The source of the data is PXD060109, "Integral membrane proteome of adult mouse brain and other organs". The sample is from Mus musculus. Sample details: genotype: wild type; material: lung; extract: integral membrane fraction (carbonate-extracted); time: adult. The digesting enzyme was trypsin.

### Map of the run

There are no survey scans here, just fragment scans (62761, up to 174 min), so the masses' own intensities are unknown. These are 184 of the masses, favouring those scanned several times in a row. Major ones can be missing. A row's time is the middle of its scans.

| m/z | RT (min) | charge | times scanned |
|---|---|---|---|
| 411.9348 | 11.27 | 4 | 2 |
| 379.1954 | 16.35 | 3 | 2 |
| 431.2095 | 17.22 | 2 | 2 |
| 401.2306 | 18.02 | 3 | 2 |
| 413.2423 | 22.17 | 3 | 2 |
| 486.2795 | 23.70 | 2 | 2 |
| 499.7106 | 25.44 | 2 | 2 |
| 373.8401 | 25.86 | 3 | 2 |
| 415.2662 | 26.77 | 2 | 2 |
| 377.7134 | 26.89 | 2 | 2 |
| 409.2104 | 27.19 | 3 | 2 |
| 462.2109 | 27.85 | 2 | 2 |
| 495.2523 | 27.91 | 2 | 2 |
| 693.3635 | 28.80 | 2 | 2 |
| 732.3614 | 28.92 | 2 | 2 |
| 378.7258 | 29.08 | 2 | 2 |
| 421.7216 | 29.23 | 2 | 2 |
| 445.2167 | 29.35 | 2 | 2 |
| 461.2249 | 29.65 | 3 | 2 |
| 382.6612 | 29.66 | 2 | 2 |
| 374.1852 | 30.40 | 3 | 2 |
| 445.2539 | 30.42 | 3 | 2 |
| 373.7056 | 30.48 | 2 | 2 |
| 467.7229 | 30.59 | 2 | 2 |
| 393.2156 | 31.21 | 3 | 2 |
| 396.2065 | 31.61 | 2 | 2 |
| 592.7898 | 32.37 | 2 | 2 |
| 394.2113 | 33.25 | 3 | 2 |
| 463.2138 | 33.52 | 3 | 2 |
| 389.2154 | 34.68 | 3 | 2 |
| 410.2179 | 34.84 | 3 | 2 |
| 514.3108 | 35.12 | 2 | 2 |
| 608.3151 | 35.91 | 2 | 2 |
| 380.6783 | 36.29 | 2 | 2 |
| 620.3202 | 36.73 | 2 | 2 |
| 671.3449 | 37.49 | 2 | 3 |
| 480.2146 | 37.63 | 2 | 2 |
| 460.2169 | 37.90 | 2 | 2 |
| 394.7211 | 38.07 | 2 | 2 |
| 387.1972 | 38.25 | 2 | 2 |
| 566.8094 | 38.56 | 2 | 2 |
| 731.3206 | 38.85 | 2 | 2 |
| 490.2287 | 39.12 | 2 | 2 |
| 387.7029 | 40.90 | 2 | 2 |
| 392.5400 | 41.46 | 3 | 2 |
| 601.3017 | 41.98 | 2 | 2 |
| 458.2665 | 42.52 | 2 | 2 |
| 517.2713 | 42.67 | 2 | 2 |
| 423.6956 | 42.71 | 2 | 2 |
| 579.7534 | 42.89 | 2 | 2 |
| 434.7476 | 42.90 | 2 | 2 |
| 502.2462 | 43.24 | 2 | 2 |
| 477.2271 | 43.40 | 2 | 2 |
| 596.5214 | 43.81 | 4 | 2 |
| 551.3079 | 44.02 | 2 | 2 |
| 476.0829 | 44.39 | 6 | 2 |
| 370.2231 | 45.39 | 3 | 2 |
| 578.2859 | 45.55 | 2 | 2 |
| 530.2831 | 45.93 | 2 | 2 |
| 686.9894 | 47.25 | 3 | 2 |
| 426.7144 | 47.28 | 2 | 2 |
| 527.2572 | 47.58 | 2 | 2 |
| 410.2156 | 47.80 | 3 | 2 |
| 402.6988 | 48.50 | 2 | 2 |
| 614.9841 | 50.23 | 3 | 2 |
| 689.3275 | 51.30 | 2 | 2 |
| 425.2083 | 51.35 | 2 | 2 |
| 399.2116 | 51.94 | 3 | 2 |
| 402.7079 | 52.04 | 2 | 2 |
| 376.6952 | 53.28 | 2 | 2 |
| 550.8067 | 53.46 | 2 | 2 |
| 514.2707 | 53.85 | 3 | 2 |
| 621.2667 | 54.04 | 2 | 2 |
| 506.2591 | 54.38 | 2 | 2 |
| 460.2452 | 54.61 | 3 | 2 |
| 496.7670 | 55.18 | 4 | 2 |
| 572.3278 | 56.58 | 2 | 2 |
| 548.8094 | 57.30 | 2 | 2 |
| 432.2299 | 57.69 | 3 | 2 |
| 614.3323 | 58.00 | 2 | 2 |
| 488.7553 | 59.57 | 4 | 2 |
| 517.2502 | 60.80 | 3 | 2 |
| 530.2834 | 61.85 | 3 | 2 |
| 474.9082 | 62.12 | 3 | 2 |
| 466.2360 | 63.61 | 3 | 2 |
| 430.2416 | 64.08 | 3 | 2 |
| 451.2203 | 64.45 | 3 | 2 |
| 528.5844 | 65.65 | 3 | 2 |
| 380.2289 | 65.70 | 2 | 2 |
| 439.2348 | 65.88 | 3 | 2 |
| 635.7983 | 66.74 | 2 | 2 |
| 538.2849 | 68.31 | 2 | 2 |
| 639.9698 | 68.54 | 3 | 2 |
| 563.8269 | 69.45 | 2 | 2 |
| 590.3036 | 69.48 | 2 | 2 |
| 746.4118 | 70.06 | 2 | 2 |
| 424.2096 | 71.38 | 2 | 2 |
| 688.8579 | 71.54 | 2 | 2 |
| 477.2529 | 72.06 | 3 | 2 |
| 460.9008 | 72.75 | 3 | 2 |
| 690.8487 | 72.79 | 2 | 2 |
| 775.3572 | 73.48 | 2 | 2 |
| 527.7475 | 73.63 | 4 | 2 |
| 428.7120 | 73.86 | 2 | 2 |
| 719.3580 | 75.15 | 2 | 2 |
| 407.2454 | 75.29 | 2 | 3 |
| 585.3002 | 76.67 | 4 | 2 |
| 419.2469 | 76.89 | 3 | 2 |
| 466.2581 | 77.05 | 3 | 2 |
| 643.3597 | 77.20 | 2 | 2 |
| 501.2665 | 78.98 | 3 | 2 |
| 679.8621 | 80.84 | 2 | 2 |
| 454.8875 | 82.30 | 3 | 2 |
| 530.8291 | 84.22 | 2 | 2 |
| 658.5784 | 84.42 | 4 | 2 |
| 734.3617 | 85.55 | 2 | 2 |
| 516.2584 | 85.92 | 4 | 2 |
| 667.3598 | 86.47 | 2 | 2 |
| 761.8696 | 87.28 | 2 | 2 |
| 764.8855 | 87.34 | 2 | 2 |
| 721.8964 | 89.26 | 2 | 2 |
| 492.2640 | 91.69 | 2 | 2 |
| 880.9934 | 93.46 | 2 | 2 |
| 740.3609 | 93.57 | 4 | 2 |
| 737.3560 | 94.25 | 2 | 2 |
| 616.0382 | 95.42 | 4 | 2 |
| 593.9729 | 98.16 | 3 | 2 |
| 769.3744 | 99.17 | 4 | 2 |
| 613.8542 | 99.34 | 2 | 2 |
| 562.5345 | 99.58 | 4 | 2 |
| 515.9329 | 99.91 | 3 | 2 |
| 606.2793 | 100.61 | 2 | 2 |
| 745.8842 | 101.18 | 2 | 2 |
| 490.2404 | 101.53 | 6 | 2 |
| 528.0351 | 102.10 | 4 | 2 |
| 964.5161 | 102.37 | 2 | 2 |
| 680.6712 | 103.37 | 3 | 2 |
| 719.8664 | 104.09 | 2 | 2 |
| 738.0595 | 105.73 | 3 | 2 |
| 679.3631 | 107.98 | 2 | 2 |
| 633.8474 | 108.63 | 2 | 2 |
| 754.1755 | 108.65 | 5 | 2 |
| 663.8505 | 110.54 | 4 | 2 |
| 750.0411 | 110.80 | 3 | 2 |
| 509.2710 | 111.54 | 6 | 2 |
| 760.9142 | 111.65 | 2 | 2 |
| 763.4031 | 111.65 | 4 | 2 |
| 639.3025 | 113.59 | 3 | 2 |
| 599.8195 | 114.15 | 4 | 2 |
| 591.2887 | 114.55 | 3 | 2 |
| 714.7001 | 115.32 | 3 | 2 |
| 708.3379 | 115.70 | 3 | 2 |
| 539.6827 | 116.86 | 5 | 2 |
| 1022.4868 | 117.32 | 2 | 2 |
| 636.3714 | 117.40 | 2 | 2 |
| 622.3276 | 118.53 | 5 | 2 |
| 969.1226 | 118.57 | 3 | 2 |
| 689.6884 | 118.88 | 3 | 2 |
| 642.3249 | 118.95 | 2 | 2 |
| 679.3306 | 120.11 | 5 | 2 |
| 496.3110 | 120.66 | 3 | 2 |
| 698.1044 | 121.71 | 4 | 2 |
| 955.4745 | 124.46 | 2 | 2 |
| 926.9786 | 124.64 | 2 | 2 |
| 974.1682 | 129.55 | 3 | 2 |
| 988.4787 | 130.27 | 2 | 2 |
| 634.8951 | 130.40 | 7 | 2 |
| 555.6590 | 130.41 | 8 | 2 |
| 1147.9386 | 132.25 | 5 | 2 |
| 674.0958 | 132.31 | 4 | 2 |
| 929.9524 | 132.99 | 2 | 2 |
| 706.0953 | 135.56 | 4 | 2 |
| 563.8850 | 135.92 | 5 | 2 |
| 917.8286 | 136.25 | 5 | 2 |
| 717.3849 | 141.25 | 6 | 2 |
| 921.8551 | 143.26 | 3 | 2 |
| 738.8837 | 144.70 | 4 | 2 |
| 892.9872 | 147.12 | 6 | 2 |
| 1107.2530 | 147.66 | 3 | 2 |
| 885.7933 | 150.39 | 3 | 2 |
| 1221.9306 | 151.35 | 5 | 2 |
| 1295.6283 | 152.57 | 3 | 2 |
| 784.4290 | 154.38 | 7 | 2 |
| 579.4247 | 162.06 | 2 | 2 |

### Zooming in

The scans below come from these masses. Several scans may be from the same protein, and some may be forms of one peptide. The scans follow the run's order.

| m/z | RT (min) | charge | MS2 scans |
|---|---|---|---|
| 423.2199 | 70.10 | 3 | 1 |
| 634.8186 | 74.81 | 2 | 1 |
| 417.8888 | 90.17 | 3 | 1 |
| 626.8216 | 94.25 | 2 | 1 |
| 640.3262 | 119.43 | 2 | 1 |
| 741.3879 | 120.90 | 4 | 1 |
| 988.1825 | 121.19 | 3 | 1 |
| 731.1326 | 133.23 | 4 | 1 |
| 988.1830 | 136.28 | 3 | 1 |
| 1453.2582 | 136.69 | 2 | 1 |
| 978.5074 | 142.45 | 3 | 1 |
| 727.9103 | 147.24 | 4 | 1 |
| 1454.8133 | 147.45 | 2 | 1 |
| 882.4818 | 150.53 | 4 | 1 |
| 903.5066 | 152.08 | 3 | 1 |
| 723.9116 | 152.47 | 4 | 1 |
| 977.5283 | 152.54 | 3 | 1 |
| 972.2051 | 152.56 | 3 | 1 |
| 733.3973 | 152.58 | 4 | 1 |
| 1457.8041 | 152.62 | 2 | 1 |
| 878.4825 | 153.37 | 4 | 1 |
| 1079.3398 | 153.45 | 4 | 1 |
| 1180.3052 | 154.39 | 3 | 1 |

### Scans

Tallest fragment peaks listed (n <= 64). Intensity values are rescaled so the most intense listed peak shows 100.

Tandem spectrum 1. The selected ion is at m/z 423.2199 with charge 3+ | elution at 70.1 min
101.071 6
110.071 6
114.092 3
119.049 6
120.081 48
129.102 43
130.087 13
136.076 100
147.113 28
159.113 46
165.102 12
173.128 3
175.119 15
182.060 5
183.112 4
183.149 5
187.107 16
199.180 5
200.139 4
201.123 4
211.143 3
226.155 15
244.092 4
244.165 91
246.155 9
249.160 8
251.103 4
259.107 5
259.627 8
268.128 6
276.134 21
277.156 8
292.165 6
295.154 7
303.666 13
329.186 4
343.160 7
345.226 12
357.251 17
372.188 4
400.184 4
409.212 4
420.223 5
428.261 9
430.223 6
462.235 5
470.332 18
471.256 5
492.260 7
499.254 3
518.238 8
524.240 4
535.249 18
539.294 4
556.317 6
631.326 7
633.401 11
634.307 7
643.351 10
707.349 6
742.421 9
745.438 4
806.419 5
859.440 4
Call: SVFQVSQM(+15.99)VAR
Assignment confidence: 99%
From: Carbonyl reductase [NADPH] 2 (Cbr2, P08074)
Peaks accounted for:
101.071 6 imm Q
110.071 6 n/a
114.092 3 n/a
119.049 6 n/a
120.081 48 imm F
129.102 43 n/a
130.087 13 n/a
136.076 100 n/a
147.113 28 n/a
159.113 46 a2
165.102 12 n/a
173.128 3 n/a
175.119 15 y1
182.060 5 n/a
183.112 4 n/a
183.149 5 n/a
187.107 16 b2
199.180 5 n/a
200.139 4 n/a
201.123 4 n/a
211.143 3 n/a
226.155 15 n/a
244.092 4 n/a
244.165 91 n/a
246.155 9 y2
249.160 8 n/a
251.103 4 n/a
259.107 5 n/a
259.627 8 n/a
268.128 6 n/a
276.134 21 n/a
277.156 8 n/a
292.165 6 n/a
295.154 7 n/a
303.666 13 n/a
329.186 4 n/a
343.160 7 n/a
345.226 12 y3
357.251 17 n/a
372.188 4 n/a
400.184 4 n/a
409.212 4 n/a
420.223 5 n/a
428.261 9 y4-CH4SO
430.223 6 n/a
462.235 5 b4
470.332 18 n/a
471.256 5 n/a
492.260 7 y4
499.254 3 n/a
518.238 8 n/a
524.240 4 n/a
535.249 18 n/a
539.294 4 n/a
556.317 6 y5-CH4SO
631.326 7 n/a
633.401 11 n/a
634.307 7 n/a
643.351 10 y6-CH4SO
707.349 6 y6
742.421 9 y7-CH4SO
745.438 4 n/a
806.419 5 y7
859.440 4 n/a
Likely co-fragmented peptide: YKQDVYLLPK, 3+, precursor 422.91. Ions: y1 147.113, y2 244.165, b2 292.165, y3 357.251, b3 420.223, y4 470.332, b4 535.249, y5 633.401

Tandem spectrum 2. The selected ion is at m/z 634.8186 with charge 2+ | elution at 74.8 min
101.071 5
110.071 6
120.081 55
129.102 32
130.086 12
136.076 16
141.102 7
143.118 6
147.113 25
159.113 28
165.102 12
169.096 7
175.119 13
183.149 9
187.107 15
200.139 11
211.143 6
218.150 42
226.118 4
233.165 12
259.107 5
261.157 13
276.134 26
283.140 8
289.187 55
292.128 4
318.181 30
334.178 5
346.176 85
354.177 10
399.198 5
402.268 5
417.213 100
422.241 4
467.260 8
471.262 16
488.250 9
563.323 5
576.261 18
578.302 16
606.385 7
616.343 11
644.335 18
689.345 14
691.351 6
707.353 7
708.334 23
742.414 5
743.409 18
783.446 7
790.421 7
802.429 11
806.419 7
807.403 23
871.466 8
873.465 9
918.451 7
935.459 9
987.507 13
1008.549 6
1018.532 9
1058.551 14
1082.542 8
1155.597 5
Against scan 1, the neutral mass is about 0.98 Da heavier. Recurring here: that scan's b2 and y1. Shifted by that mass: scan 1's y6 to 708.334, y7 to 807.403.
Call: SVFQVSQ(+0.98)M(+15.99)VAR
Assignment confidence: 65%
Alternative assignments: SVFQ(+0.98)VSQM(+15.99)VAR - 5%; another sequence or form - 30%
The peaks do not settle the modification site.
From: Carbonyl reductase [NADPH] 2 (Cbr2, P08074), if the peptide is right
Peaks accounted for (top candidate):
101.071 5 imm Q
110.071 6 n/a
120.081 55 imm F
129.102 32 n/a
130.086 12 n/a
136.076 16 n/a
141.102 7 n/a
143.118 6 n/a
147.113 25 n/a
159.113 28 a2
165.102 12 n/a
169.096 7 b2-H2O
175.119 13 y1
183.149 9 n/a
187.107 15 b2
200.139 11 n/a
211.143 6 n/a
218.150 42 n/a
226.118 4 n/a
233.165 12 n/a
259.107 5 n/a
261.157 13 n/a
276.134 26 n/a
283.140 8 n/a
289.187 55 n/a
292.128 4 n/a
318.181 30 n/a
334.178 5 b3
346.176 85 n/a
354.177 10 n/a
399.198 5 n/a
402.268 5 n/a
417.213 100 n/a
422.241 4 n/a
467.260 8 n/a
471.262 16 n/a
488.250 9 n/a
563.323 5 n/a
576.261 18 n/a
578.302 16 n/a
606.385 7 n/a
616.343 11 n/a
644.335 18 y6-CH4SO
689.345 14 n/a
691.351 6 n/a
707.353 7 n/a
708.334 23 y6
742.414 5 n/a
743.409 18 y7-CH4SO
783.446 7 n/a
790.421 7 n/a
802.429 11 n/a
806.419 7 n/a
807.403 23 y7
871.466 8 y8-CH4SO
873.465 9 n/a
918.451 7 n/a
935.459 9 y8
987.507 13 n/a
1008.549 6 n/a
1018.532 9 y9-CH4SO
1058.551 14 n/a
1082.542 8 y9
1155.597 5 n/a

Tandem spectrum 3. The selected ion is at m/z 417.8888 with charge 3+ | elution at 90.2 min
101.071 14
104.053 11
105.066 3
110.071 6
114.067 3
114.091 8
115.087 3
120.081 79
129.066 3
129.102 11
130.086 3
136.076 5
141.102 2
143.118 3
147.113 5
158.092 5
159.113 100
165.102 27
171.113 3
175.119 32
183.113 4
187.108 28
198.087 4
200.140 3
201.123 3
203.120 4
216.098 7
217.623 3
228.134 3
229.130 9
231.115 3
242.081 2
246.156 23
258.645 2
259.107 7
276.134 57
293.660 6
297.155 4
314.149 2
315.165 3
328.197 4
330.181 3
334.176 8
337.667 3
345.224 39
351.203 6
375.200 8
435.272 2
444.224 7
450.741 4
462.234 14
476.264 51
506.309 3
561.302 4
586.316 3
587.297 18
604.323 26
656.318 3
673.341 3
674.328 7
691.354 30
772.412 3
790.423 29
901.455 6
Against scan 1, the neutral mass is about 15.99 Da lighter. The peaks in common include that scan's b2, b4, y1, y2 and y3. Moved by the same mass: scan 1's y4 to 476.264, y6 to 691.354, y7 to 790.423.
Call: SVFQVSQMVAR
Assignment confidence: 99%
From: Carbonyl reductase [NADPH] 2 (Cbr2, P08074)
Peaks accounted for:
101.071 14 imm Q
104.053 11 imm M
105.066 3 n/a
110.071 6 n/a
114.067 3 n/a
114.091 8 n/a
115.087 3 n/a
120.081 79 imm F
129.066 3 n/a
129.102 11 n/a
130.086 3 n/a
136.076 5 n/a
141.102 2 n/a
143.118 3 internal-VA-CO
147.113 5 n/a
158.092 5 y1-NH3
159.113 100 a2
165.102 27 n/a
171.113 3 internal-VA
175.119 32 y1
183.113 4 n/a
187.108 28 b2
198.087 4 internal-SQ-H2O
200.140 3 internal-QV-CO
201.123 3 n/a
203.120 4 internal-MV-CO
216.098 7 internal-SQ
217.623 3 n/a
228.134 3 internal-QV
229.130 9 y2-NH3
231.115 3 internal-MV
242.081 2 n/a
246.156 23 y2
258.645 2 n/a
259.107 7 n/a
276.134 57 internal-FQ
293.660 6 n/a
297.155 4 internal-QVS-H2O
314.149 2 n/a
315.165 3 internal-QVS
328.197 4 y3-NH3
330.181 3 n/a
334.176 8 b3
337.667 3 y6-NH3^2
345.224 39 y3
351.203 6 n/a
375.200 8 internal-VFQ
435.272 2 n/a
444.224 7 b4-H2O
450.741 4 y8-H2O^2
462.234 14 b4
476.264 51 y4
506.309 3 n/a
561.302 4 b5
586.316 3 n/a
587.297 18 y5-NH3
604.323 26 y5
656.318 3 n/a
673.341 3 y6-H2O
674.328 7 y6-NH3
691.354 30 y6
772.412 3 y7-H2O
790.423 29 y7
901.455 6 y8-NH3

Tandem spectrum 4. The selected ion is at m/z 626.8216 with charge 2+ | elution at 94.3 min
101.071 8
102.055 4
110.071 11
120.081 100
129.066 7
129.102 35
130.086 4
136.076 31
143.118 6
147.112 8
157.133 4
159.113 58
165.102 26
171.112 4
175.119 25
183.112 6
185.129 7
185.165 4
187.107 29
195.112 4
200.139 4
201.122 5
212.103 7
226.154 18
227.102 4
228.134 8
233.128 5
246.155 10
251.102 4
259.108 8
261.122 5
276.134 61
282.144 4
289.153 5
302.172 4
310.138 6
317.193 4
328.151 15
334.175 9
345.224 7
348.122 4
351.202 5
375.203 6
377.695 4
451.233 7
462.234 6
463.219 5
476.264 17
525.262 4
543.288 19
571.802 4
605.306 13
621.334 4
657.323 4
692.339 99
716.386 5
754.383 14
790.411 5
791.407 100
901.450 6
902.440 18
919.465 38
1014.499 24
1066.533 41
Compared with scan 3, this peptide measures about 0.98 Da heavier. The peaks in common include scan 3's b2, b3, b4, y1, y2, y3 and y4. Shifted by that mass: that scan's y5 to 605.306, y6 to 692.339, y7 to 791.407.
Call: SVFQVSQ(+0.98)MVAR
Assignment confidence: 99%
From: Carbonyl reductase [NADPH] 2 (Cbr2, P08074)
Peaks accounted for:
101.071 8 imm Q
102.055 4 n/a
110.071 11 n/a
120.081 100 imm F
129.066 7 n/a
129.102 35 n/a
130.086 4 n/a
136.076 31 n/a
143.118 6 internal-VA-CO
147.112 8 n/a
157.133 4 n/a
159.113 58 a2
165.102 26 n/a
171.112 4 internal-VA
175.119 25 y1
183.112 6 n/a
185.129 7 n/a
185.165 4 n/a
187.107 29 b2
195.112 4 n/a
200.139 4 internal-QV-CO
201.122 5 n/a
212.103 7 n/a
226.154 18 n/a
227.102 4 n/a
228.134 8 internal-QV
233.128 5 n/a
246.155 10 y2
251.102 4 n/a
259.108 8 n/a
261.122 5 n/a
276.134 61 internal-FQ
282.144 4 n/a
289.153 5 n/a
302.172 4 n/a
310.138 6 n/a
317.193 4 n/a
328.151 15 n/a
334.175 9 b3
345.224 7 y3
348.122 4 internal-SQ(+0.98)M
351.202 5 n/a
375.203 6 internal-VFQ
377.695 4 n/a
451.233 7 y8-H2O^2
462.234 6 b4
463.219 5 n/a
476.264 17 y4
525.262 4 y9-NH3^2
543.288 19 b5-H2O
571.802 4 n/a
605.306 13 y5
621.334 4 n/a
657.323 4 n/a
692.339 99 y6
716.386 5 n/a
754.383 14 n/a
790.411 5 n/a
791.407 100 y7
901.450 6 y8-H2O
902.440 18 y8-NH3
919.465 38 y8
1014.499 24 n/a
1066.533 41 y9

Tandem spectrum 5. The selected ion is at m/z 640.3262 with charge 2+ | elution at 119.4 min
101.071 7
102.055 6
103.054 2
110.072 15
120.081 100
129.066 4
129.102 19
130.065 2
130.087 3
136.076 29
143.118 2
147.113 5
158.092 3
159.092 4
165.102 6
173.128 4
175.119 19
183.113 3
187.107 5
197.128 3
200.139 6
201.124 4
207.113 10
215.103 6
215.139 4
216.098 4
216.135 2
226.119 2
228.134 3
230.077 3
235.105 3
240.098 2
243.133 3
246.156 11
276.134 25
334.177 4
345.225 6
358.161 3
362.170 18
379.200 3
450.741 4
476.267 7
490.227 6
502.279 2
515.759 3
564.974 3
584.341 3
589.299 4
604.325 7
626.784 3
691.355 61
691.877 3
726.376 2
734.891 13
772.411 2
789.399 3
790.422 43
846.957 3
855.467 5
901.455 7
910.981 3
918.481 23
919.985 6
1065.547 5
Relative to scan 3, this peptide measures about 27.99 Da heavier. The peaks in common include scan 3's y1, y2, y3, y4, y5, y6 and y7. Moved by the same mass: scan 3's b2 to 215.103, b3 to 362.170, b4 to 490.227, b5 to 589.299.
Call: (+27.99)-SVFQVSQMVAR
Assignment confidence: 90%
From: Carbonyl reductase [NADPH] 2 (Cbr2, P08074)
Peaks accounted for:
101.071 7 imm Q
102.055 6 n/a
103.054 2 n/a
110.072 15 n/a
120.081 100 imm F
129.066 4 n/a
129.102 19 n/a
130.065 2 n/a
130.087 3 n/a
136.076 29 n/a
143.118 2 n/a
147.113 5 n/a
158.092 3 y1-NH3
159.092 4 n/a
165.102 6 n/a
173.128 4 n/a
175.119 19 y1
183.113 3 n/a
187.107 5 a2
197.128 3 n/a
200.139 6 internal-QV-CO
201.124 4 n/a
207.113 10 n/a
215.103 6 b2
215.139 4 n/a
216.098 4 internal-SQ
216.135 2 n/a
226.119 2 n/a
228.134 3 internal-QV
230.077 3 n/a
235.105 3 n/a
240.098 2 n/a
243.133 3 n/a
246.156 11 y2
276.134 25 internal-FQ
334.177 4 a3
345.225 6 y3
358.161 3 n/a
362.170 18 b3
379.200 3 n/a
450.741 4 y8-H2O^2
476.267 7 y4
490.227 6 b4
502.279 2 n/a
515.759 3 n/a
564.974 3 n/a
584.341 3 n/a
589.299 4 b5
604.325 7 y5
626.784 3 n/a
691.355 61 y6
691.877 3 n/a
726.376 2 n/a
734.891 13 n/a
772.411 2 y7-H2O
789.399 3 n/a
790.422 43 y7
846.957 3 n/a
855.467 5 n/a
901.455 7 y8-NH3
910.981 3 n/a
918.481 23 y8
919.985 6 n/a
1065.547 5 y9

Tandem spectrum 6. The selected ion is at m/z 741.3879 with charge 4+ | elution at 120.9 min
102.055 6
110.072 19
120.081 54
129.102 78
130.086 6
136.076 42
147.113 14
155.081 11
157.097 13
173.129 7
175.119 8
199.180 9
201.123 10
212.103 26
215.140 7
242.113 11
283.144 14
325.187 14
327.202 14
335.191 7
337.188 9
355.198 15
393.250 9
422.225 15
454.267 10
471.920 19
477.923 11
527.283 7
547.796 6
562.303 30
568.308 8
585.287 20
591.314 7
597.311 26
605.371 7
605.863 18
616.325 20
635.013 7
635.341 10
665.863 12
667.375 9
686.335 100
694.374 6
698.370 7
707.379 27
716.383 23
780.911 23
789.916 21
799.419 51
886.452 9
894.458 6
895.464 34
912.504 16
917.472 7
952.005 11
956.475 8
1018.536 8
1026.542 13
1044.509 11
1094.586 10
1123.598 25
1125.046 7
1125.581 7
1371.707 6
Call: unknown

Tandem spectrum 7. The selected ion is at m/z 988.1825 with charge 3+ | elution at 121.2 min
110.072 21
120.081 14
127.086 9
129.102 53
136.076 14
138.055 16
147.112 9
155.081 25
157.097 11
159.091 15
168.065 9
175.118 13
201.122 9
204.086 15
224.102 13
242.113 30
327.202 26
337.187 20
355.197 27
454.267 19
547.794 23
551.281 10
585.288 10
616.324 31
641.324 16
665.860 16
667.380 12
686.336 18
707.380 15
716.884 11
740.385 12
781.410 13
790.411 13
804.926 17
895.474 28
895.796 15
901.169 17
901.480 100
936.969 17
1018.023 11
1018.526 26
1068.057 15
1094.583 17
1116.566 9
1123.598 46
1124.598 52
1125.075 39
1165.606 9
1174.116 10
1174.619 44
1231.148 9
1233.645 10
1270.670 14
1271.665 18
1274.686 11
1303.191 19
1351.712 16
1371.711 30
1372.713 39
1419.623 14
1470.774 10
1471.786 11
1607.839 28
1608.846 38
Call: no confident match

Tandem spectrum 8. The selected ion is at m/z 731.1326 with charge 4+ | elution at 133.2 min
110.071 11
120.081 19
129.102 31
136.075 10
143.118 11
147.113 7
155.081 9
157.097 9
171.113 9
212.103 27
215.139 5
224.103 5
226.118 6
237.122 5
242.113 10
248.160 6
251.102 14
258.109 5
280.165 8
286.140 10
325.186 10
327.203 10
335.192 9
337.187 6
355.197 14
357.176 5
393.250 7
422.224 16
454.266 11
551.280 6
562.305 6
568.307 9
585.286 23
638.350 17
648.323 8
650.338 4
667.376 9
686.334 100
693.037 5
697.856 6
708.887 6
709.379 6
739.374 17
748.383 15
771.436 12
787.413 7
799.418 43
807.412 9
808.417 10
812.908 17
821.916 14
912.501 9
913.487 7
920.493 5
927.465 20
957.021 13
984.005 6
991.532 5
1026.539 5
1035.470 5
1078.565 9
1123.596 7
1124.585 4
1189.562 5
Call: GVPGSIVNVSSM(+15.99)VAHVTFPNLITYSSTK
Assignment confidence: 90%
From: Carbonyl reductase [NADPH] 2 (Cbr2, P08074)
Peaks accounted for:
110.071 11 imm H
120.081 19 imm F
129.102 31 a2
136.075 10 imm Y
143.118 11 internal-VA-CO
147.113 7 y1
155.081 9 internal-PG
157.097 9 b2
171.113 9 internal-VA
212.103 27 internal-PN
215.139 5 internal-IT
224.103 5 internal-PGS-H2O
226.118 6 n/a
237.122 5 n/a
242.113 10 internal-PGS
248.160 6 y2
251.102 14 internal-YS
258.109 5 n/a
280.165 8 n/a
286.140 10 n/a
325.186 10 internal-PNL
327.203 10 internal-IVN
335.192 9 y3
337.187 6 n/a
355.197 14 internal-PGSI
357.176 5 n/a
393.250 7 n/a
422.224 16 y4
454.266 11 internal-PGSIV
551.280 6 n/a
562.305 6 y10^2
568.307 9 internal-PGSIVN
585.286 23 y5
638.350 17 n/a
648.323 8 n/a
650.338 4 n/a
667.376 9 n/a
686.334 100 y6
693.037 5 n/a
697.856 6 n/a
708.887 6 n/a
709.379 6 n/a
739.374 17 n/a
748.383 15 n/a
771.436 12 n/a
787.413 7 n/a
799.418 43 y7
807.412 9 n/a
808.417 10 n/a
812.908 17 n/a
821.916 14 n/a
912.501 9 y8
913.487 7 n/a
920.493 5 n/a
927.465 20 n/a
957.021 13 n/a
984.005 6 n/a
991.532 5 n/a
1026.539 5 y9
1035.470 5 n/a
1078.565 9 n/a
1123.596 7 y10
1124.585 4 n/a
1189.562 5 n/a

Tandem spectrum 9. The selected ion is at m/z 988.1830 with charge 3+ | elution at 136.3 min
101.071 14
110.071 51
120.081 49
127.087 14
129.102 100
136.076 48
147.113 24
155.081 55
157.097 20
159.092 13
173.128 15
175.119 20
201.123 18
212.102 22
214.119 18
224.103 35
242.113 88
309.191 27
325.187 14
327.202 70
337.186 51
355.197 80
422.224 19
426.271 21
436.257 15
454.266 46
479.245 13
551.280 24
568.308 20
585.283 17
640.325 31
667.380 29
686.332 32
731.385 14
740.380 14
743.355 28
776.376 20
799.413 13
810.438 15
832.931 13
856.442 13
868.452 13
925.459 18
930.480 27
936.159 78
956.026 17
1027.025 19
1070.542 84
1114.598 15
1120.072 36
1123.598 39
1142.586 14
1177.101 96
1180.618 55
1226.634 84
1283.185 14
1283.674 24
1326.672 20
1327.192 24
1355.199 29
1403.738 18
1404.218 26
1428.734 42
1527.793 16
Call: no confident match

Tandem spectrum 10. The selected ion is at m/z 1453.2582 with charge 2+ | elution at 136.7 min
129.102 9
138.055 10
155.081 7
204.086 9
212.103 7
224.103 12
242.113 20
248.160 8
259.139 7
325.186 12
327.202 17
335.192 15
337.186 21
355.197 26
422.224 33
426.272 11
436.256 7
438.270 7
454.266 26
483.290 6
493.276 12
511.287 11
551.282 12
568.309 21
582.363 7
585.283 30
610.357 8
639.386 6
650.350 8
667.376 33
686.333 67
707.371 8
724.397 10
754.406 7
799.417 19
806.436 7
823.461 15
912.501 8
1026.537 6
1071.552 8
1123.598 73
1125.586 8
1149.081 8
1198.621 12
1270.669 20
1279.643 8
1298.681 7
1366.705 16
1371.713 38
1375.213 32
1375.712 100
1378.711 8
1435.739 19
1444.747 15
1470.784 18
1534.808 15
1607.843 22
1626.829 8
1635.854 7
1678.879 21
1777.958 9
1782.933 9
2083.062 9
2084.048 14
Relative to scan 8, this peptide measures about 16.00 Da lighter. Recurring here: scan 8's y3, y4, y5, y6, y7, y8, y9 and y10.
Call: GVPGSIVNVSSMVAHVTFPNLITYSSTK
Assignment confidence: 99%
From: Carbonyl reductase [NADPH] 2 (Cbr2, P08074)
Peaks accounted for:
129.102 9 a2
138.055 10 n/a
155.081 7 internal-PG
204.086 9 n/a
212.103 7 internal-PN
224.103 12 internal-PGS-H2O
242.113 20 internal-PGS
248.160 8 y2
259.139 7 n/a
325.186 12 internal-PNL
327.202 17 internal-IVN
335.192 15 y3
337.186 21 n/a
355.197 26 internal-PGSI
422.224 33 y4
426.272 11 internal-IVNV
436.256 7 n/a
438.270 7 internal-PNLI
454.266 26 internal-PGSIV
483.290 6 a6
493.276 12 b6-H2O
511.287 11 b6
551.282 12 n/a
568.309 21 internal-PGSIVN
582.363 7 a7
585.283 30 y5
610.357 8 b7
639.386 6 n/a
650.350 8 n/a
667.376 33 n/a
686.333 67 y6
707.371 8 b8-NH3
724.397 10 b8
754.406 7 n/a
799.417 19 y7
806.436 7 b9-NH3
823.461 15 b9
912.501 8 y8
1026.537 6 y9
1071.552 8 n/a
1123.598 73 y10
1125.586 8 n/a
1149.081 8 n/a
1198.621 12 n/a
1270.669 20 y11
1279.643 8 n/a
1298.681 7 b14
1366.705 16 y26-NH3^2
1371.713 38 y12
1375.213 32 y26^2
1375.712 100 y26^2 iso1
1378.711 8 n/a
1435.739 19 b15
1444.747 15 precursor-NH3^2
1470.784 18 y13
1534.808 15 b16
1607.843 22 y14
1626.829 8 n/a
1635.854 7 b17
1678.879 21 y15
1777.958 9 y16
1782.933 9 b18
2083.062 9 y19
2084.048 14 y19 iso1

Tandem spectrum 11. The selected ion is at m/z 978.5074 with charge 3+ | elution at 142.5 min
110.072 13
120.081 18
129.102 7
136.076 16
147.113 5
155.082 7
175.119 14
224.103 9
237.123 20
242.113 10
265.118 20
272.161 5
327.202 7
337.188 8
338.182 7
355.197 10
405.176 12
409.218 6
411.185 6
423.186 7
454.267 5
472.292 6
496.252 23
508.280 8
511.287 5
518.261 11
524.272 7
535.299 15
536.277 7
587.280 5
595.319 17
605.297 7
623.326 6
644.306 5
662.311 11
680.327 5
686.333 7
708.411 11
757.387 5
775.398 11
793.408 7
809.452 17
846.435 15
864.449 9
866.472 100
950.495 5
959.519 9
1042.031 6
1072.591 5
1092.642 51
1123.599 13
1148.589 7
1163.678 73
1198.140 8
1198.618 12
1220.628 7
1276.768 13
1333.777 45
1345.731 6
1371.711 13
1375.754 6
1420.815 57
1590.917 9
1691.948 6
Call: unassigned

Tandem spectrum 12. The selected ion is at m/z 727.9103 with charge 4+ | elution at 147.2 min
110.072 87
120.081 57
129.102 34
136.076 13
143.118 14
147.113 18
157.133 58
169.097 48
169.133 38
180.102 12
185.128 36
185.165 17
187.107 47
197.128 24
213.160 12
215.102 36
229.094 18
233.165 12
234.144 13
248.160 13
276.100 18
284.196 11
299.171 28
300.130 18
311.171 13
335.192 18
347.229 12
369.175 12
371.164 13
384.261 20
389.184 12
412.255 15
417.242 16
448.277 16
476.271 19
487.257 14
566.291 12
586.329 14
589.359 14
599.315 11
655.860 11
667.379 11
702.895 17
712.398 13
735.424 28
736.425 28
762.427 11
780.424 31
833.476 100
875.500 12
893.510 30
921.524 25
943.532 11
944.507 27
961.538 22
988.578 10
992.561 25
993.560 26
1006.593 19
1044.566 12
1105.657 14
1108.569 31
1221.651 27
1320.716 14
Call: ALGGIGPVDLLVNNAALVIM(+15.99)QPFLEVTK
Assignment confidence: 99%
From: Carbonyl reductase [NADPH] 2 (Cbr2, P08074)
Peaks accounted for:
110.072 87 n/a
120.081 57 imm F
129.102 34 y1-H2O
136.076 13 n/a
143.118 14 n/a
147.113 18 y1
157.133 58 a2
169.097 48 n/a
169.133 38 internal-PV-CO
180.102 12 n/a
185.128 36 b2
185.165 17 internal-LV-CO
187.107 47 internal-VD-CO
197.128 24 internal-PV
213.160 12 internal-LV
215.102 36 internal-VD
229.094 18 internal-NN
233.165 12 n/a
234.144 13 n/a
248.160 13 y2
276.100 18 internal-M(+15.99)Q
284.196 11 internal-ALV
299.171 28 b4
300.130 18 internal-NNA
311.171 13 n/a
335.192 18 n/a
347.229 12 y3
369.175 12 internal-GPVD
371.164 13 n/a
384.261 20 a5
389.184 12 internal-IM(+15.99)Q
412.255 15 b5
417.242 16 y7^2
448.277 16 n/a
476.271 19 y4
487.257 14 internal-PFLE
566.291 12 n/a
586.329 14 n/a
589.359 14 y5
599.315 11 n/a
655.860 11 n/a
667.379 11 n/a
702.895 17 n/a
712.398 13 n/a
735.424 28 n/a
736.425 28 y6
762.427 11 n/a
780.424 31 b9
833.476 100 y7
875.500 12 b10-H2O
893.510 30 b10
921.524 25 n/a
943.532 11 y8-H2O
944.507 27 y8-NH3
961.538 22 y8
988.578 10 b11-H2O
992.561 25 n/a
993.560 26 n/a
1006.593 19 b11
1044.566 12 y9-CH4SO
1105.657 14 b12
1108.569 31 y9
1221.651 27 y10
1320.716 14 y11

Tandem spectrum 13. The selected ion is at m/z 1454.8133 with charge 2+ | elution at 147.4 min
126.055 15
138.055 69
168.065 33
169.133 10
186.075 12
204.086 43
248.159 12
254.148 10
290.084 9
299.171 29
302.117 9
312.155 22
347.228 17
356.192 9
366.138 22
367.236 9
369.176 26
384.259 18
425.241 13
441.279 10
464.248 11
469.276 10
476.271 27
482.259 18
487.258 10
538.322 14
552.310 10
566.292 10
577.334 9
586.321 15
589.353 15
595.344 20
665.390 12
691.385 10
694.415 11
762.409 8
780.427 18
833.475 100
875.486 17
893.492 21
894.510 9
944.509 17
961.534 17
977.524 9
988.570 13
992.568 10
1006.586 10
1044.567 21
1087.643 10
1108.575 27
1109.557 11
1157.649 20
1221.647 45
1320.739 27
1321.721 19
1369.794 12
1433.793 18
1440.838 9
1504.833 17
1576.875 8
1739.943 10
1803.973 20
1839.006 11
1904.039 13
Same neutral mass as scan 12, in a different charge state and at about the same time. Shared peaks include scan 12's y3, y4, y5, y7, y8, y9, y10 and y11.
Call: ALGGIGPVDLLVNNAALVIM(+15.99)QPFLEVTK
Assignment confidence: 99%
From: Carbonyl reductase [NADPH] 2 (Cbr2, P08074)
Peaks accounted for:
126.055 15 n/a
138.055 69 n/a
168.065 33 n/a
169.133 10 n/a
186.075 12 n/a
204.086 43 n/a
248.159 12 y2
254.148 10 internal-GPV
290.084 9 n/a
299.171 29 b4
302.117 9 n/a
312.155 22 internal-PVD
347.228 17 y3
356.192 9 n/a
366.138 22 n/a
367.236 9 internal-IGPV
369.176 26 internal-GPVD
384.259 18 n/a
425.241 13 internal-PVDL
441.279 10 a6
464.248 11 n/a
469.276 10 b6
476.271 27 y4
482.259 18 n/a
487.258 10 n/a
538.322 14 internal-PVDLL
552.310 10 n/a
566.292 10 n/a
577.334 9 n/a
586.321 15 internal-PFLEV
589.353 15 y5
595.344 20 n/a
665.390 12 b8
691.385 10 n/a
694.415 11 n/a
762.409 8 b9-H2O
780.427 18 b9
833.475 100 y7
875.486 17 b10-H2O
893.492 21 b10
894.510 9 n/a
944.509 17 y8-NH3
961.534 17 y8
977.524 9 n/a
988.570 13 b11-H2O
992.568 10 n/a
1006.586 10 b11
1044.567 21 y9-CH4SO
1087.643 10 b12-H2O
1108.575 27 y9
1109.557 11 n/a
1157.649 20 y10-CH4SO
1221.647 45 y10
1320.739 27 y11
1321.721 19 n/a
1369.794 12 n/a
1433.793 18 y12
1440.838 9 y13-CH4SO
1504.833 17 y13
1576.875 8 n/a
1739.943 10 n/a
1803.973 20 y16
1839.006 11 n/a
1904.039 13 n/a

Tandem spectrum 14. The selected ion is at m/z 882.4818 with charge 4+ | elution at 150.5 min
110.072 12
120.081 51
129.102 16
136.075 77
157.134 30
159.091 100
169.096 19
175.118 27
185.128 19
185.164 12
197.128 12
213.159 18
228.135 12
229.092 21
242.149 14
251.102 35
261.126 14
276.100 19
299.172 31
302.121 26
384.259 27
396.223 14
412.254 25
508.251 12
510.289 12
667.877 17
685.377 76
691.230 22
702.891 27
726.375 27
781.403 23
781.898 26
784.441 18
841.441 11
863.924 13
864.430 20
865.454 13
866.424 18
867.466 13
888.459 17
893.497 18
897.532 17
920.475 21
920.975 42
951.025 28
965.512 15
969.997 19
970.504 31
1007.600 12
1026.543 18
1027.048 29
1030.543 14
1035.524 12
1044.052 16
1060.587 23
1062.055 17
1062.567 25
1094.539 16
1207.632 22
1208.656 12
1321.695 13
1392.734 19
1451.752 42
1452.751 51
Against scan 12, this peptide measures about 618.29 Da heavier. The peaks in common include that scan's b2, b4, b5 and b10. Shifted by that mass, divided by the ion's charge: that scan's y3 to 965.512 (y8 here), y4 to 1094.539 (y9 here), y5 to 1207.632 (y10 here), y7 to 1451.752 (y12 here), y7^2 to 726.375 (y12^2 here).
Call: ALGGIGPVDLLVNNAALVIM(+15.99)QPFLEVTKEAFDR
Assignment confidence: 99%
From: Carbonyl reductase [NADPH] 2 (Cbr2, P08074)
Peaks accounted for:
110.072 12 n/a
120.081 51 imm F
129.102 16 n/a
136.075 77 n/a
157.134 30 a2
159.091 100 n/a
169.096 19 n/a
175.118 27 y1
185.128 19 b2
185.164 12 n/a
197.128 12 n/a
213.159 18 n/a
228.135 12 internal-LGG
229.092 21 n/a
242.149 14 b3
251.102 35 n/a
261.126 14 n/a
276.100 19 n/a
299.172 31 b4
302.121 26 n/a
384.259 27 a5
396.223 14 n/a
412.254 25 b5
508.251 12 y4
510.289 12 n/a
667.877 17 n/a
685.377 76 n/a
691.230 22 n/a
702.891 27 n/a
726.375 27 y12^2
781.403 23 y13-H2O^2
781.898 26 y13-NH3^2
784.441 18 n/a
841.441 11 n/a
863.924 13 y14^2
864.430 20 y14^2 iso1
865.454 13 n/a
866.424 18 y7
867.466 13 n/a
888.459 17 n/a
893.497 18 b10
897.532 17 n/a
920.475 21 y15^2
920.975 42 y15^2 iso1
951.025 28 n/a
965.512 15 y8
969.997 19 y16^2
970.504 31 y16^2 iso1
1007.600 12 n/a
1026.543 18 y17^2
1027.048 29 y17^2 iso1
1030.543 14 n/a
1035.524 12 n/a
1044.052 16 n/a
1060.587 23 n/a
1062.055 17 y18^2
1062.567 25 n/a
1094.539 16 y9
1207.632 22 y10
1208.656 12 n/a
1321.695 13 n/a
1392.734 19 n/a
1451.752 42 y12
1452.751 51 y12 iso1

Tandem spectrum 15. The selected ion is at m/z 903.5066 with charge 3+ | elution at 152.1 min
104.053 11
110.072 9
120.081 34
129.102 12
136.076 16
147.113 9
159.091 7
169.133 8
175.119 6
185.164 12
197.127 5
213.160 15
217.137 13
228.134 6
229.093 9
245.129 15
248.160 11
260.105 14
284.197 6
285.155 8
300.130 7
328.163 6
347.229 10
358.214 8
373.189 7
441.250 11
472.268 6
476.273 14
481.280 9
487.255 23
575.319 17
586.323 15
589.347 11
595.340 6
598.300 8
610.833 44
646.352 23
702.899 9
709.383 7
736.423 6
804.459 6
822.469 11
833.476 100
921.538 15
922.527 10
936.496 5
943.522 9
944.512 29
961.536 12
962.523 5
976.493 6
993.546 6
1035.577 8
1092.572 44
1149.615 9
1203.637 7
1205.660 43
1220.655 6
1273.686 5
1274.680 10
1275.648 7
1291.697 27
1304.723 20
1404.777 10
Relative to scan 13, this peptide measures about 200.11 Da lighter. Shared peaks include scan 13's y2, y3, y4, y5, y7 and y8. Shifted by that mass: that scan's y13 to 1304.723 (y11 here).
Call: GGIGPVDLLVNNAALVIMQPFLEVTK
Assignment confidence: 99%
From: Carbonyl reductase [NADPH] 2 (Cbr2, P08074)
Peaks accounted for:
104.053 11 imm M
110.072 9 n/a
120.081 34 imm F
129.102 12 y1-H2O
136.076 16 n/a
147.113 9 y1
159.091 7 n/a
169.133 8 internal-PV-CO
175.119 6 n/a
185.164 12 internal-LV-CO
197.127 5 internal-PV
213.160 15 internal-LV
217.137 13 n/a
228.134 6 b3
229.093 9 internal-NN
245.129 15 internal-PF
248.160 11 y2
260.105 14 internal-MQ
284.197 6 internal-ALV
285.155 8 b4
300.130 7 internal-NNA
328.163 6 internal-VNN
347.229 10 y3
358.214 8 internal-PFL
373.189 7 internal-IMQ
441.250 11 n/a
472.268 6 y8-H2O^2
476.273 14 y4
481.280 9 b6
487.255 23 internal-PFLE
575.319 17 n/a
586.323 15 internal-PFLEV
589.347 11 y5
595.340 6 n/a
598.300 8 n/a
610.833 44 n/a
646.352 23 n/a
702.899 9 n/a
709.383 7 b8
736.423 6 y6
804.459 6 b9-H2O
822.469 11 b9
833.476 100 y7
921.538 15 b10
922.527 10 n/a
936.496 5 n/a
943.522 9 y8-H2O
944.512 29 y8-NH3
961.536 12 y8
962.523 5 n/a
976.493 6 n/a
993.546 6 n/a
1035.577 8 b11
1092.572 44 y9
1149.615 9 b12
1203.637 7 b13-NH3
1205.660 43 y10
1220.655 6 b13
1273.686 5 b14-H2O
1274.680 10 b14-NH3
1275.648 7 n/a
1291.697 27 b14
1304.723 20 y11
1404.777 10 b15

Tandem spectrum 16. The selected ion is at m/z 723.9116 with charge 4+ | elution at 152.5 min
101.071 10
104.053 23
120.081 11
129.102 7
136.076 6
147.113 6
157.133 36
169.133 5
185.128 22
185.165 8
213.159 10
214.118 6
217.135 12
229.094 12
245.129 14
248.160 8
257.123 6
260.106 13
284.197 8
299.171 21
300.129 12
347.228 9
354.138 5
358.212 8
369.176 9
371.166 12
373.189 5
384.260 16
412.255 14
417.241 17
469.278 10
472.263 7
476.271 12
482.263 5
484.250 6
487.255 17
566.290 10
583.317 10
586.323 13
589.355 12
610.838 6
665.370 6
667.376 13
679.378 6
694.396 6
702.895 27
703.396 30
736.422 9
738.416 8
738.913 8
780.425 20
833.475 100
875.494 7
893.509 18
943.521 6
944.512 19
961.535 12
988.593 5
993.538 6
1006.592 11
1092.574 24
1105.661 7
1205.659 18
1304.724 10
Compared with scan 13, this peptide measures about 15.99 Da lighter. The peaks in common include scan 13's b10, b11, y2, y3, y4, y5, y7 and y8. Shifted by that mass: that scan's y9 to 1092.574, y10 to 1205.659, y11 to 1304.724.
Call: ALGGIGPVDLLVNNAALVIMQPFLEVTK
Assignment confidence: 99%
From: Carbonyl reductase [NADPH] 2 (Cbr2, P08074)
Peaks accounted for:
101.071 10 imm Q
104.053 23 imm M
120.081 11 imm F
129.102 7 y1-H2O
136.076 6 n/a
147.113 6 y1
157.133 36 a2
169.133 5 n/a
185.128 22 b2
185.165 8 internal-LV-CO
213.159 10 internal-LV
214.118 6 internal-VN
217.135 12 internal-IM-CO
229.094 12 internal-NN
245.129 14 internal-IM
248.160 8 y2
257.123 6 internal-NAA
260.106 13 internal-MQ
284.197 8 internal-ALV
299.171 21 b4
300.129 12 internal-NNA
347.228 9 y3
354.138 5 n/a
358.212 8 internal-PFL
369.176 9 internal-GPVD
371.166 12 internal-NNAA
373.189 5 internal-IMQ
384.260 16 a5
412.255 14 b5
417.241 17 y7^2
469.278 10 b6
472.263 7 y8-H2O^2
476.271 12 y4
482.263 5 n/a
484.250 6 n/a
487.255 17 internal-PFLE
566.290 10 n/a
583.317 10 n/a
586.323 13 internal-PFLEV
589.355 12 y5
610.838 6 n/a
665.370 6 n/a
667.376 13 n/a
679.378 6 n/a
694.396 6 n/a
702.895 27 n/a
703.396 30 n/a
736.422 9 y6
738.416 8 n/a
738.913 8 n/a
780.425 20 b9
833.475 100 y7
875.494 7 b10-H2O
893.509 18 b10
943.521 6 y8-H2O
944.512 19 y8-NH3
961.535 12 y8
988.593 5 n/a
993.538 6 n/a
1006.592 11 b11
1092.574 24 y9
1105.661 7 b12
1205.659 18 y10
1304.724 10 y11

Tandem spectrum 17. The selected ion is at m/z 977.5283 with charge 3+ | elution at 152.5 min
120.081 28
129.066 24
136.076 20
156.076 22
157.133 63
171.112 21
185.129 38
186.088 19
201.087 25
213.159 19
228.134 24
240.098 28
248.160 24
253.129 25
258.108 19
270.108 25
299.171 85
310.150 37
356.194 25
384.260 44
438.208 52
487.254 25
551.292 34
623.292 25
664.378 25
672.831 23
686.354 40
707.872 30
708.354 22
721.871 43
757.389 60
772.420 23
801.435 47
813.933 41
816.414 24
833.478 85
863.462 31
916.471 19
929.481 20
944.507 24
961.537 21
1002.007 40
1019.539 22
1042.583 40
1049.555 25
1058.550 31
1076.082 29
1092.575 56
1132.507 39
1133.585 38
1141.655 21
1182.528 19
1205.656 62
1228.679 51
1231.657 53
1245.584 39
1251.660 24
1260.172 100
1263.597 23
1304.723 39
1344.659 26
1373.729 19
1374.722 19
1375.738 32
Call: no peptide assigned

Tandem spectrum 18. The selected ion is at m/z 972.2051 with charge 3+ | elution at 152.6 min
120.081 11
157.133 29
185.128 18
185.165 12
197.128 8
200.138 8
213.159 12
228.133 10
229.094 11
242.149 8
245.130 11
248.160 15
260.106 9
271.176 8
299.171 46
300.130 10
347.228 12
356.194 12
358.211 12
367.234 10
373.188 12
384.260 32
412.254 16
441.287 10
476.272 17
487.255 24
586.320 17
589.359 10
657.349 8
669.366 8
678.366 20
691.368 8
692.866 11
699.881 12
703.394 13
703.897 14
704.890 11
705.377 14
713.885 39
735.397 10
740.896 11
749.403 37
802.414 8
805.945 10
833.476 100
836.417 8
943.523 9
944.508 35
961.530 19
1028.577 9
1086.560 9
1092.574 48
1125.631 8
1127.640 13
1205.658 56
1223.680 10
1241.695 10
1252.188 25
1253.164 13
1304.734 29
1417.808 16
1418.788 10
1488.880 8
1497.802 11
Relative to scan 16, this peptide measures about 21.98 Da heavier. Recurring here: that scan's y3, y4, y5, y7, y8, y9, y10 and y11. Moved by the same mass: scan 16's b9 to 802.414, b11 to 1028.577, b12 to 1127.640.
Call: ALGGIGPVDLLVNNAALVIMQPFLEVTK, carrying a sodium ion in place of a proton (+21.982 Da) at an undetermined site
Assignment confidence: 90%
From: Carbonyl reductase [NADPH] 2 (Cbr2, P08074)
Peaks accounted for:
120.081 11 imm F
157.133 29 a2
185.128 18 b2
185.165 12 internal-LV-CO
197.128 8 internal-PV
200.138 8 n/a
213.159 12 internal-LV
228.133 10 internal-LGG
229.094 11 internal-NN
242.149 8 b3
245.130 11 internal-IM
248.160 15 y2
260.106 9 internal-MQ
271.176 8 a4
299.171 46 b4
300.130 10 internal-NNA
347.228 12 y3
356.194 12 n/a
358.211 12 internal-PFL
367.234 10 internal-IGPV
373.188 12 internal-IMQ
384.260 32 a5
412.254 16 b5
441.287 10 n/a
476.272 17 y4
487.255 24 internal-PFLE
586.320 17 internal-PFLEV
589.359 10 y5
657.349 8 n/a
669.366 8 n/a
678.366 20 n/a
691.368 8 n/a
692.866 11 n/a
699.881 12 n/a
703.394 13 n/a
703.897 14 n/a
704.890 11 n/a
705.377 14 n/a
713.885 39 n/a
735.397 10 n/a
740.896 11 n/a
749.403 37 n/a
802.414 8 b9
805.945 10 n/a
833.476 100 y7
836.417 8 n/a
943.523 9 y8-H2O
944.508 35 y8-NH3
961.530 19 y8
1028.577 9 b11
1086.560 9 n/a
1092.574 48 y9
1125.631 8 n/a
1127.640 13 b12
1205.658 56 y10
1223.680 10 y22^2
1241.695 10 b13
1252.188 25 y23^2
1253.164 13 n/a
1304.734 29 y11
1417.808 16 y12
1418.788 10 n/a
1488.880 8 n/a
1497.802 11 b16

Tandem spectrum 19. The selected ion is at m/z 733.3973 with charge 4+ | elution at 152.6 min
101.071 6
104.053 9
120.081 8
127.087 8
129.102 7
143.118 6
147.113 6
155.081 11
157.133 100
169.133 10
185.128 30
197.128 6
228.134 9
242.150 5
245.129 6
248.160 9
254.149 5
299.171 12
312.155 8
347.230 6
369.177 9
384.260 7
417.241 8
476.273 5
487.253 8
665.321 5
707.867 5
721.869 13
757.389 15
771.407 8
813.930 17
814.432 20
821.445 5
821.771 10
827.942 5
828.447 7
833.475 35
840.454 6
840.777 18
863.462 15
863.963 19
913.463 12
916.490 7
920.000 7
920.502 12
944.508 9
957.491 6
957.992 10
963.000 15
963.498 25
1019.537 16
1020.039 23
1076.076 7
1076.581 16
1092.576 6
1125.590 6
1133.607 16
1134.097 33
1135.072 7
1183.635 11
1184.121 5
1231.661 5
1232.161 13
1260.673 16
Call: no reliable match

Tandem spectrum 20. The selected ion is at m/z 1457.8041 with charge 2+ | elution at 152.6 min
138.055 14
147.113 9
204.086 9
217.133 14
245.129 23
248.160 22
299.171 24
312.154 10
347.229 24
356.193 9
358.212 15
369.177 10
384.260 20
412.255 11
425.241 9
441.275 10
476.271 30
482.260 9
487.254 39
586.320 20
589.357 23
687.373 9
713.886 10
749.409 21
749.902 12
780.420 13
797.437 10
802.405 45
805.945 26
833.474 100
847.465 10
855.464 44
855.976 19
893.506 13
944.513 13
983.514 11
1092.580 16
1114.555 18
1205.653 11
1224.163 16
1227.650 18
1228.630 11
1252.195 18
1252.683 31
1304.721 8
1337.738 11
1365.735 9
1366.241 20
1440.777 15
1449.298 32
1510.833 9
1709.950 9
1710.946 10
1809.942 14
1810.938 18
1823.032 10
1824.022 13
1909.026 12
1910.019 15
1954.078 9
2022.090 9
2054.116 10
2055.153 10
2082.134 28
The same neutral mass and time as scan 18, whose y3, y4, y5, y7, y9, y10, y11 and y23^2 are here too. So it is probably the same peptide, although on its own this scan gives no match.
Call: unassigned

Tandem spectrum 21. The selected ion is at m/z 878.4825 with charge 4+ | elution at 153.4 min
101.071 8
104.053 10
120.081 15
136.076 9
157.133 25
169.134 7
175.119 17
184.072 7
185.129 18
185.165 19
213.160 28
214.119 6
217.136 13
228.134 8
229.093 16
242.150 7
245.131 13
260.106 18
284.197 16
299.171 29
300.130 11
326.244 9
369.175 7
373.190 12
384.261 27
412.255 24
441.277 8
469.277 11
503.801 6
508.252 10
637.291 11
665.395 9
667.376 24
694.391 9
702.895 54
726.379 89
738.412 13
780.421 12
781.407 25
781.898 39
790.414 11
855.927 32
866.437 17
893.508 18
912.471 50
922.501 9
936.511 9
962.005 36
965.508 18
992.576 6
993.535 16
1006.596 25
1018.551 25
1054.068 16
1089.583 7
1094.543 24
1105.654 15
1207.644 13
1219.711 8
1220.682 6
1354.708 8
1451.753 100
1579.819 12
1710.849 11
Relative to scan 14, the neutral mass is about 16.00 Da lighter. Recurring here: that scan's y1, y4, y7, y8, y9, y10, y12 and y12^2. Shifted by that mass, divided by the ion's charge: that scan's y14^2 to 855.927, y15^2 to 912.471, y16^2 to 962.005, y17^2 to 1018.551, y18^2 to 1054.068.
Call: ALGGIGPVDLLVNNAALVIMQPFLEVTKEAFDR
Assignment confidence: 99%
From: Carbonyl reductase [NADPH] 2 (Cbr2, P08074)
Peaks accounted for:
101.071 8 imm Q
104.053 10 imm M
120.081 15 imm F
136.076 9 n/a
157.133 25 a2
169.134 7 n/a
175.119 17 y1
184.072 7 n/a
185.129 18 b2
185.165 19 internal-LV-CO
213.160 28 internal-LV
214.119 6 internal-VN
217.136 13 internal-IM-CO
228.134 8 internal-LGG
229.093 16 internal-NN
242.150 7 b3
245.131 13 internal-IM
260.106 18 internal-MQ
284.197 16 internal-ALV
299.171 29 b4
300.130 11 internal-NNA
326.244 9 internal-LLV
369.175 7 internal-GPVD
373.190 12 internal-IMQ
384.261 27 a5
412.255 24 b5
441.277 8 n/a
469.277 11 b6
503.801 6 n/a
508.252 10 y4
637.291 11 y5
665.395 9 b8
667.376 24 n/a
694.391 9 n/a
702.895 54 n/a
726.379 89 y12^2
738.412 13 n/a
780.421 12 b9
781.407 25 y13-H2O^2
781.898 39 y13-NH3^2
790.414 11 y13^2
855.927 32 y14^2
866.437 17 y7
893.508 18 b10
912.471 50 y15^2
922.501 9 n/a
936.511 9 n/a
962.005 36 y16^2
965.508 18 y8
992.576 6 n/a
993.535 16 n/a
1006.596 25 b11
1018.551 25 y17^2
1054.068 16 y18^2
1089.583 7 y19^2
1094.543 24 y9
1105.654 15 b12
1207.644 13 y10
1219.711 8 b13
1220.682 6 n/a
1354.708 8 y11
1451.753 100 y12
1579.819 12 y13
1710.849 11 y14

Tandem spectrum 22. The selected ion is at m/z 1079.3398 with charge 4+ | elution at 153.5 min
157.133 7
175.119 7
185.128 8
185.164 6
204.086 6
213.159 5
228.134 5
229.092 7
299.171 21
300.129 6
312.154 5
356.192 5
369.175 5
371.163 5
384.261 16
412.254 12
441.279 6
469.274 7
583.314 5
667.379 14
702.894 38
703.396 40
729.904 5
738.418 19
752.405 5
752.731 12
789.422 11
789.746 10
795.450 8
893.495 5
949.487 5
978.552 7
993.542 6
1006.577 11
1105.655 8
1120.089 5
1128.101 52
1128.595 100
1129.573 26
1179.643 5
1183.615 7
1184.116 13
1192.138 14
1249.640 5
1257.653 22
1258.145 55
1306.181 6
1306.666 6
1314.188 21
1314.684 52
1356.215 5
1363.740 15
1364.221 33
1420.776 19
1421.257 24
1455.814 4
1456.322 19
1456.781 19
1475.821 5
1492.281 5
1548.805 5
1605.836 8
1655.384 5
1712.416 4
Relative to scan 21, this peptide measures about 803.43 Da heavier. The peaks in common include that scan's b2, b4, b5, b6, b10, b11, b12 and y1. Moved by the same mass, divided by the ion's charge: that scan's y12^2 to 1128.101 (y19^2 here), y13^2 to 1192.138 (y20^2 here), y14^2 to 1257.653 (y21^2 here), y15^2 to 1314.188 (y22^2 here), y16^2 to 1363.740 (y23^2 here).
Call: ALGGIGPVDLLVNNAALVIMQPFLEVTKEAFDRSFSVNLR
Assignment confidence: 90%
From: Carbonyl reductase [NADPH] 2 (Cbr2, P08074)
Peaks accounted for:
157.133 7 a2
175.119 7 y1
185.128 8 b2
185.164 6 n/a
204.086 6 n/a
213.159 5 n/a
228.134 5 internal-LGG
229.092 7 n/a
299.171 21 b4
300.129 6 internal-NNA
312.154 5 internal-PVD
356.192 5 n/a
369.175 5 internal-GPVD
371.163 5 n/a
384.261 16 a5
412.254 12 b5
441.279 6 a6
469.274 7 b6
583.314 5 n/a
667.379 14 n/a
702.894 38 n/a
703.396 40 n/a
729.904 5 n/a
738.418 19 n/a
752.405 5 y19^3
752.731 12 n/a
789.422 11 n/a
789.746 10 n/a
795.450 8 n/a
893.495 5 b10
949.487 5 y16^2
978.552 7 y8
993.542 6 n/a
1006.577 11 b11
1105.655 8 b12
1120.089 5 n/a
1128.101 52 y19^2
1128.595 100 y19^2 iso1
1129.573 26 n/a
1179.643 5 n/a
1183.615 7 y20-NH3^2
1184.116 13 y20-NH3^2 iso1
1192.138 14 y20^2
1249.640 5 n/a
1257.653 22 y21^2
1258.145 55 y21^2 iso1
1306.181 6 n/a
1306.666 6 n/a
1314.188 21 y22^2
1314.684 52 y22^2 iso1
1356.215 5 n/a
1363.740 15 y23^2
1364.221 33 n/a
1420.776 19 n/a
1421.257 24 n/a
1455.814 4 n/a
1456.322 19 n/a
1456.781 19 n/a
1475.821 5 b16
1492.281 5 n/a
1548.805 5 n/a
1605.836 8 n/a
1655.384 5 n/a
1712.416 4 n/a

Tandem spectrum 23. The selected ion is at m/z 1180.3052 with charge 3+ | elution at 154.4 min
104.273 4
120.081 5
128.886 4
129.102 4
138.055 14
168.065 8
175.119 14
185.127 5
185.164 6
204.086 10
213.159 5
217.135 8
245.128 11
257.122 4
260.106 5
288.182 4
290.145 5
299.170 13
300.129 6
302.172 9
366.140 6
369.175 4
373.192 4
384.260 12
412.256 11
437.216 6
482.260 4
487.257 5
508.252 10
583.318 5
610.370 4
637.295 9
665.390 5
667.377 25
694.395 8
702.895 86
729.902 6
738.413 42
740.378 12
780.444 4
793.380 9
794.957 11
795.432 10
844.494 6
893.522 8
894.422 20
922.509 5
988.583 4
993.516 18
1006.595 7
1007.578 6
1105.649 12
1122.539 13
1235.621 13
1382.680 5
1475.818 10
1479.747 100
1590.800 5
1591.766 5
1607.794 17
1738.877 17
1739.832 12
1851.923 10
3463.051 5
Against scan 21, the neutral mass is about 27.99 Da heavier. Shared peaks include scan 21's b5, b8, b10, b11, b12, y1, y4 and y5. Moved by the same mass: that scan's y7 to 894.422, y8 to 993.516, y9 to 1122.539, y10 to 1235.621, y11 to 1382.680.
Call: ALGGIGPVDLLVNNAALVIMQPFLEVTK(+27.99)EAFDR
Assignment confidence: 90%
From: Carbonyl reductase [NADPH] 2 (Cbr2, P08074)
Peaks accounted for:
104.273 4 n/a
120.081 5 imm F
128.886 4 n/a
129.102 4 n/a
138.055 14 n/a
168.065 8 n/a
175.119 14 y1
185.127 5 b2
185.164 6 internal-LV-CO
204.086 10 n/a
213.159 5 internal-LV
217.135 8 n/a
245.128 11 internal-PF
257.122 4 internal-NAA
260.106 5 internal-MQ
288.182 4 n/a
290.145 5 y2
299.170 13 b4
300.129 6 internal-NNA
302.172 9 n/a
366.140 6 n/a
369.175 4 internal-GPVD
373.192 4 internal-IMQ
384.260 12 a5
412.256 11 b5
437.216 6 y3
482.260 4 n/a
487.257 5 internal-PFLE
508.252 10 y4
583.318 5 n/a
610.370 4 n/a
637.295 9 y5
665.390 5 b8
667.377 25 n/a
694.395 8 n/a
702.895 86 n/a
729.902 6 n/a
738.413 42 n/a
740.378 12 y12^2
780.444 4 n/a
793.380 9 y6
794.957 11 n/a
795.432 10 n/a
844.494 6 n/a
893.522 8 b10
894.422 20 y7
922.509 5 n/a
988.583 4 b11-H2O
993.516 18 y8
1006.595 7 b11
1007.578 6 n/a
1105.649 12 b12
1122.539 13 y9
1235.621 13 y10
1382.680 5 y11
1475.818 10 b16
1479.747 100 y12
1590.800 5 y13-NH3
1591.766 5 n/a
1607.794 17 y13
1738.877 17 y14
1739.832 12 n/a
1851.923 10 y15
3463.051 5 n/a

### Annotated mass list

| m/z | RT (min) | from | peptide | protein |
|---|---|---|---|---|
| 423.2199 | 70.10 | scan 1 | SVFQVSQM(+15.99)VAR | Cbr2 |
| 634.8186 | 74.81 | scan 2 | SVFQVSQ(+0.98)M(+15.99)VAR (uncertain) | Cbr2, if the peptide is right |
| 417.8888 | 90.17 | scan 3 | SVFQVSQMVAR | Cbr2 |
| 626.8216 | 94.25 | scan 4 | SVFQVSQ(+0.98)MVAR | Cbr2 |
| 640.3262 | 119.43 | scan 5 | (+27.99)-SVFQVSQMVAR | Cbr2 |
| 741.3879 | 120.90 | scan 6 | unknown | - |
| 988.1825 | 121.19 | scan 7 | unknown | - |
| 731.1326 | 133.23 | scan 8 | GVPGSIVNVSSM(+15.99)VAHVTFPNLITYSSTK | Cbr2 |
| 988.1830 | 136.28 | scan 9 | unknown | - |
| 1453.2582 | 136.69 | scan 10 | GVPGSIVNVSSMVAHVTFPNLITYSSTK | Cbr2 |
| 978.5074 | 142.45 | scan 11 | unknown | - |
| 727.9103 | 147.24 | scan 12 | ALGGIGPVDLLVNNAALVIM(+15.99)QPFLEVTK | Cbr2 |
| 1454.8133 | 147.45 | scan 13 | ALGGIGPVDLLVNNAALVIM(+15.99)QPFLEVTK | Cbr2 |
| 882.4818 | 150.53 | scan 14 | ALGGIGPVDLLVNNAALVIM(+15.99)QPFLEVTKEAFDR | Cbr2 |
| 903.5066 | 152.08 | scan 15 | GGIGPVDLLVNNAALVIMQPFLEVTK | Cbr2 |
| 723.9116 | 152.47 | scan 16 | ALGGIGPVDLLVNNAALVIMQPFLEVTK | Cbr2 |
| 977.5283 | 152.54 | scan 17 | unknown | - |
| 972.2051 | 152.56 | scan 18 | ALGGIGPVDLLVNNAALVIMQPFLEVTK, carrying a sodium ion in place of a proton (+21.982 Da) at an undetermined site | Cbr2 |
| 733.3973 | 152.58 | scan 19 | unknown | - |
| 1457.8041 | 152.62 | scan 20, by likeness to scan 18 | ALGGIGPVDLLVNNAALVIMQPFLEVTK with a sodium ion in place of a proton (+21.982 Da) (unlocalised) | Cbr2 |
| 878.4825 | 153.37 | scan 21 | ALGGIGPVDLLVNNAALVIMQPFLEVTKEAFDR | Cbr2 |
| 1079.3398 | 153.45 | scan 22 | ALGGIGPVDLLVNNAALVIMQPFLEVTKEAFDRSFSVNLR | Cbr2 |
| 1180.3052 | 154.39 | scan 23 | ALGGIGPVDLLVNNAALVIMQPFLEVTK(+27.99)EAFDR | Cbr2 |

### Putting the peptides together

- Scans 1, 3, 4, 5, 8, 10, 12, 13, 14, 15, 16, 18, 21, 22 and 23: 6 peptides of Carbonyl reductase [NADPH] 2 (Cbr2, P08074). These scans cover residues 70-120 and 126-153 of its 244 residues. Scan 2 may belong here too.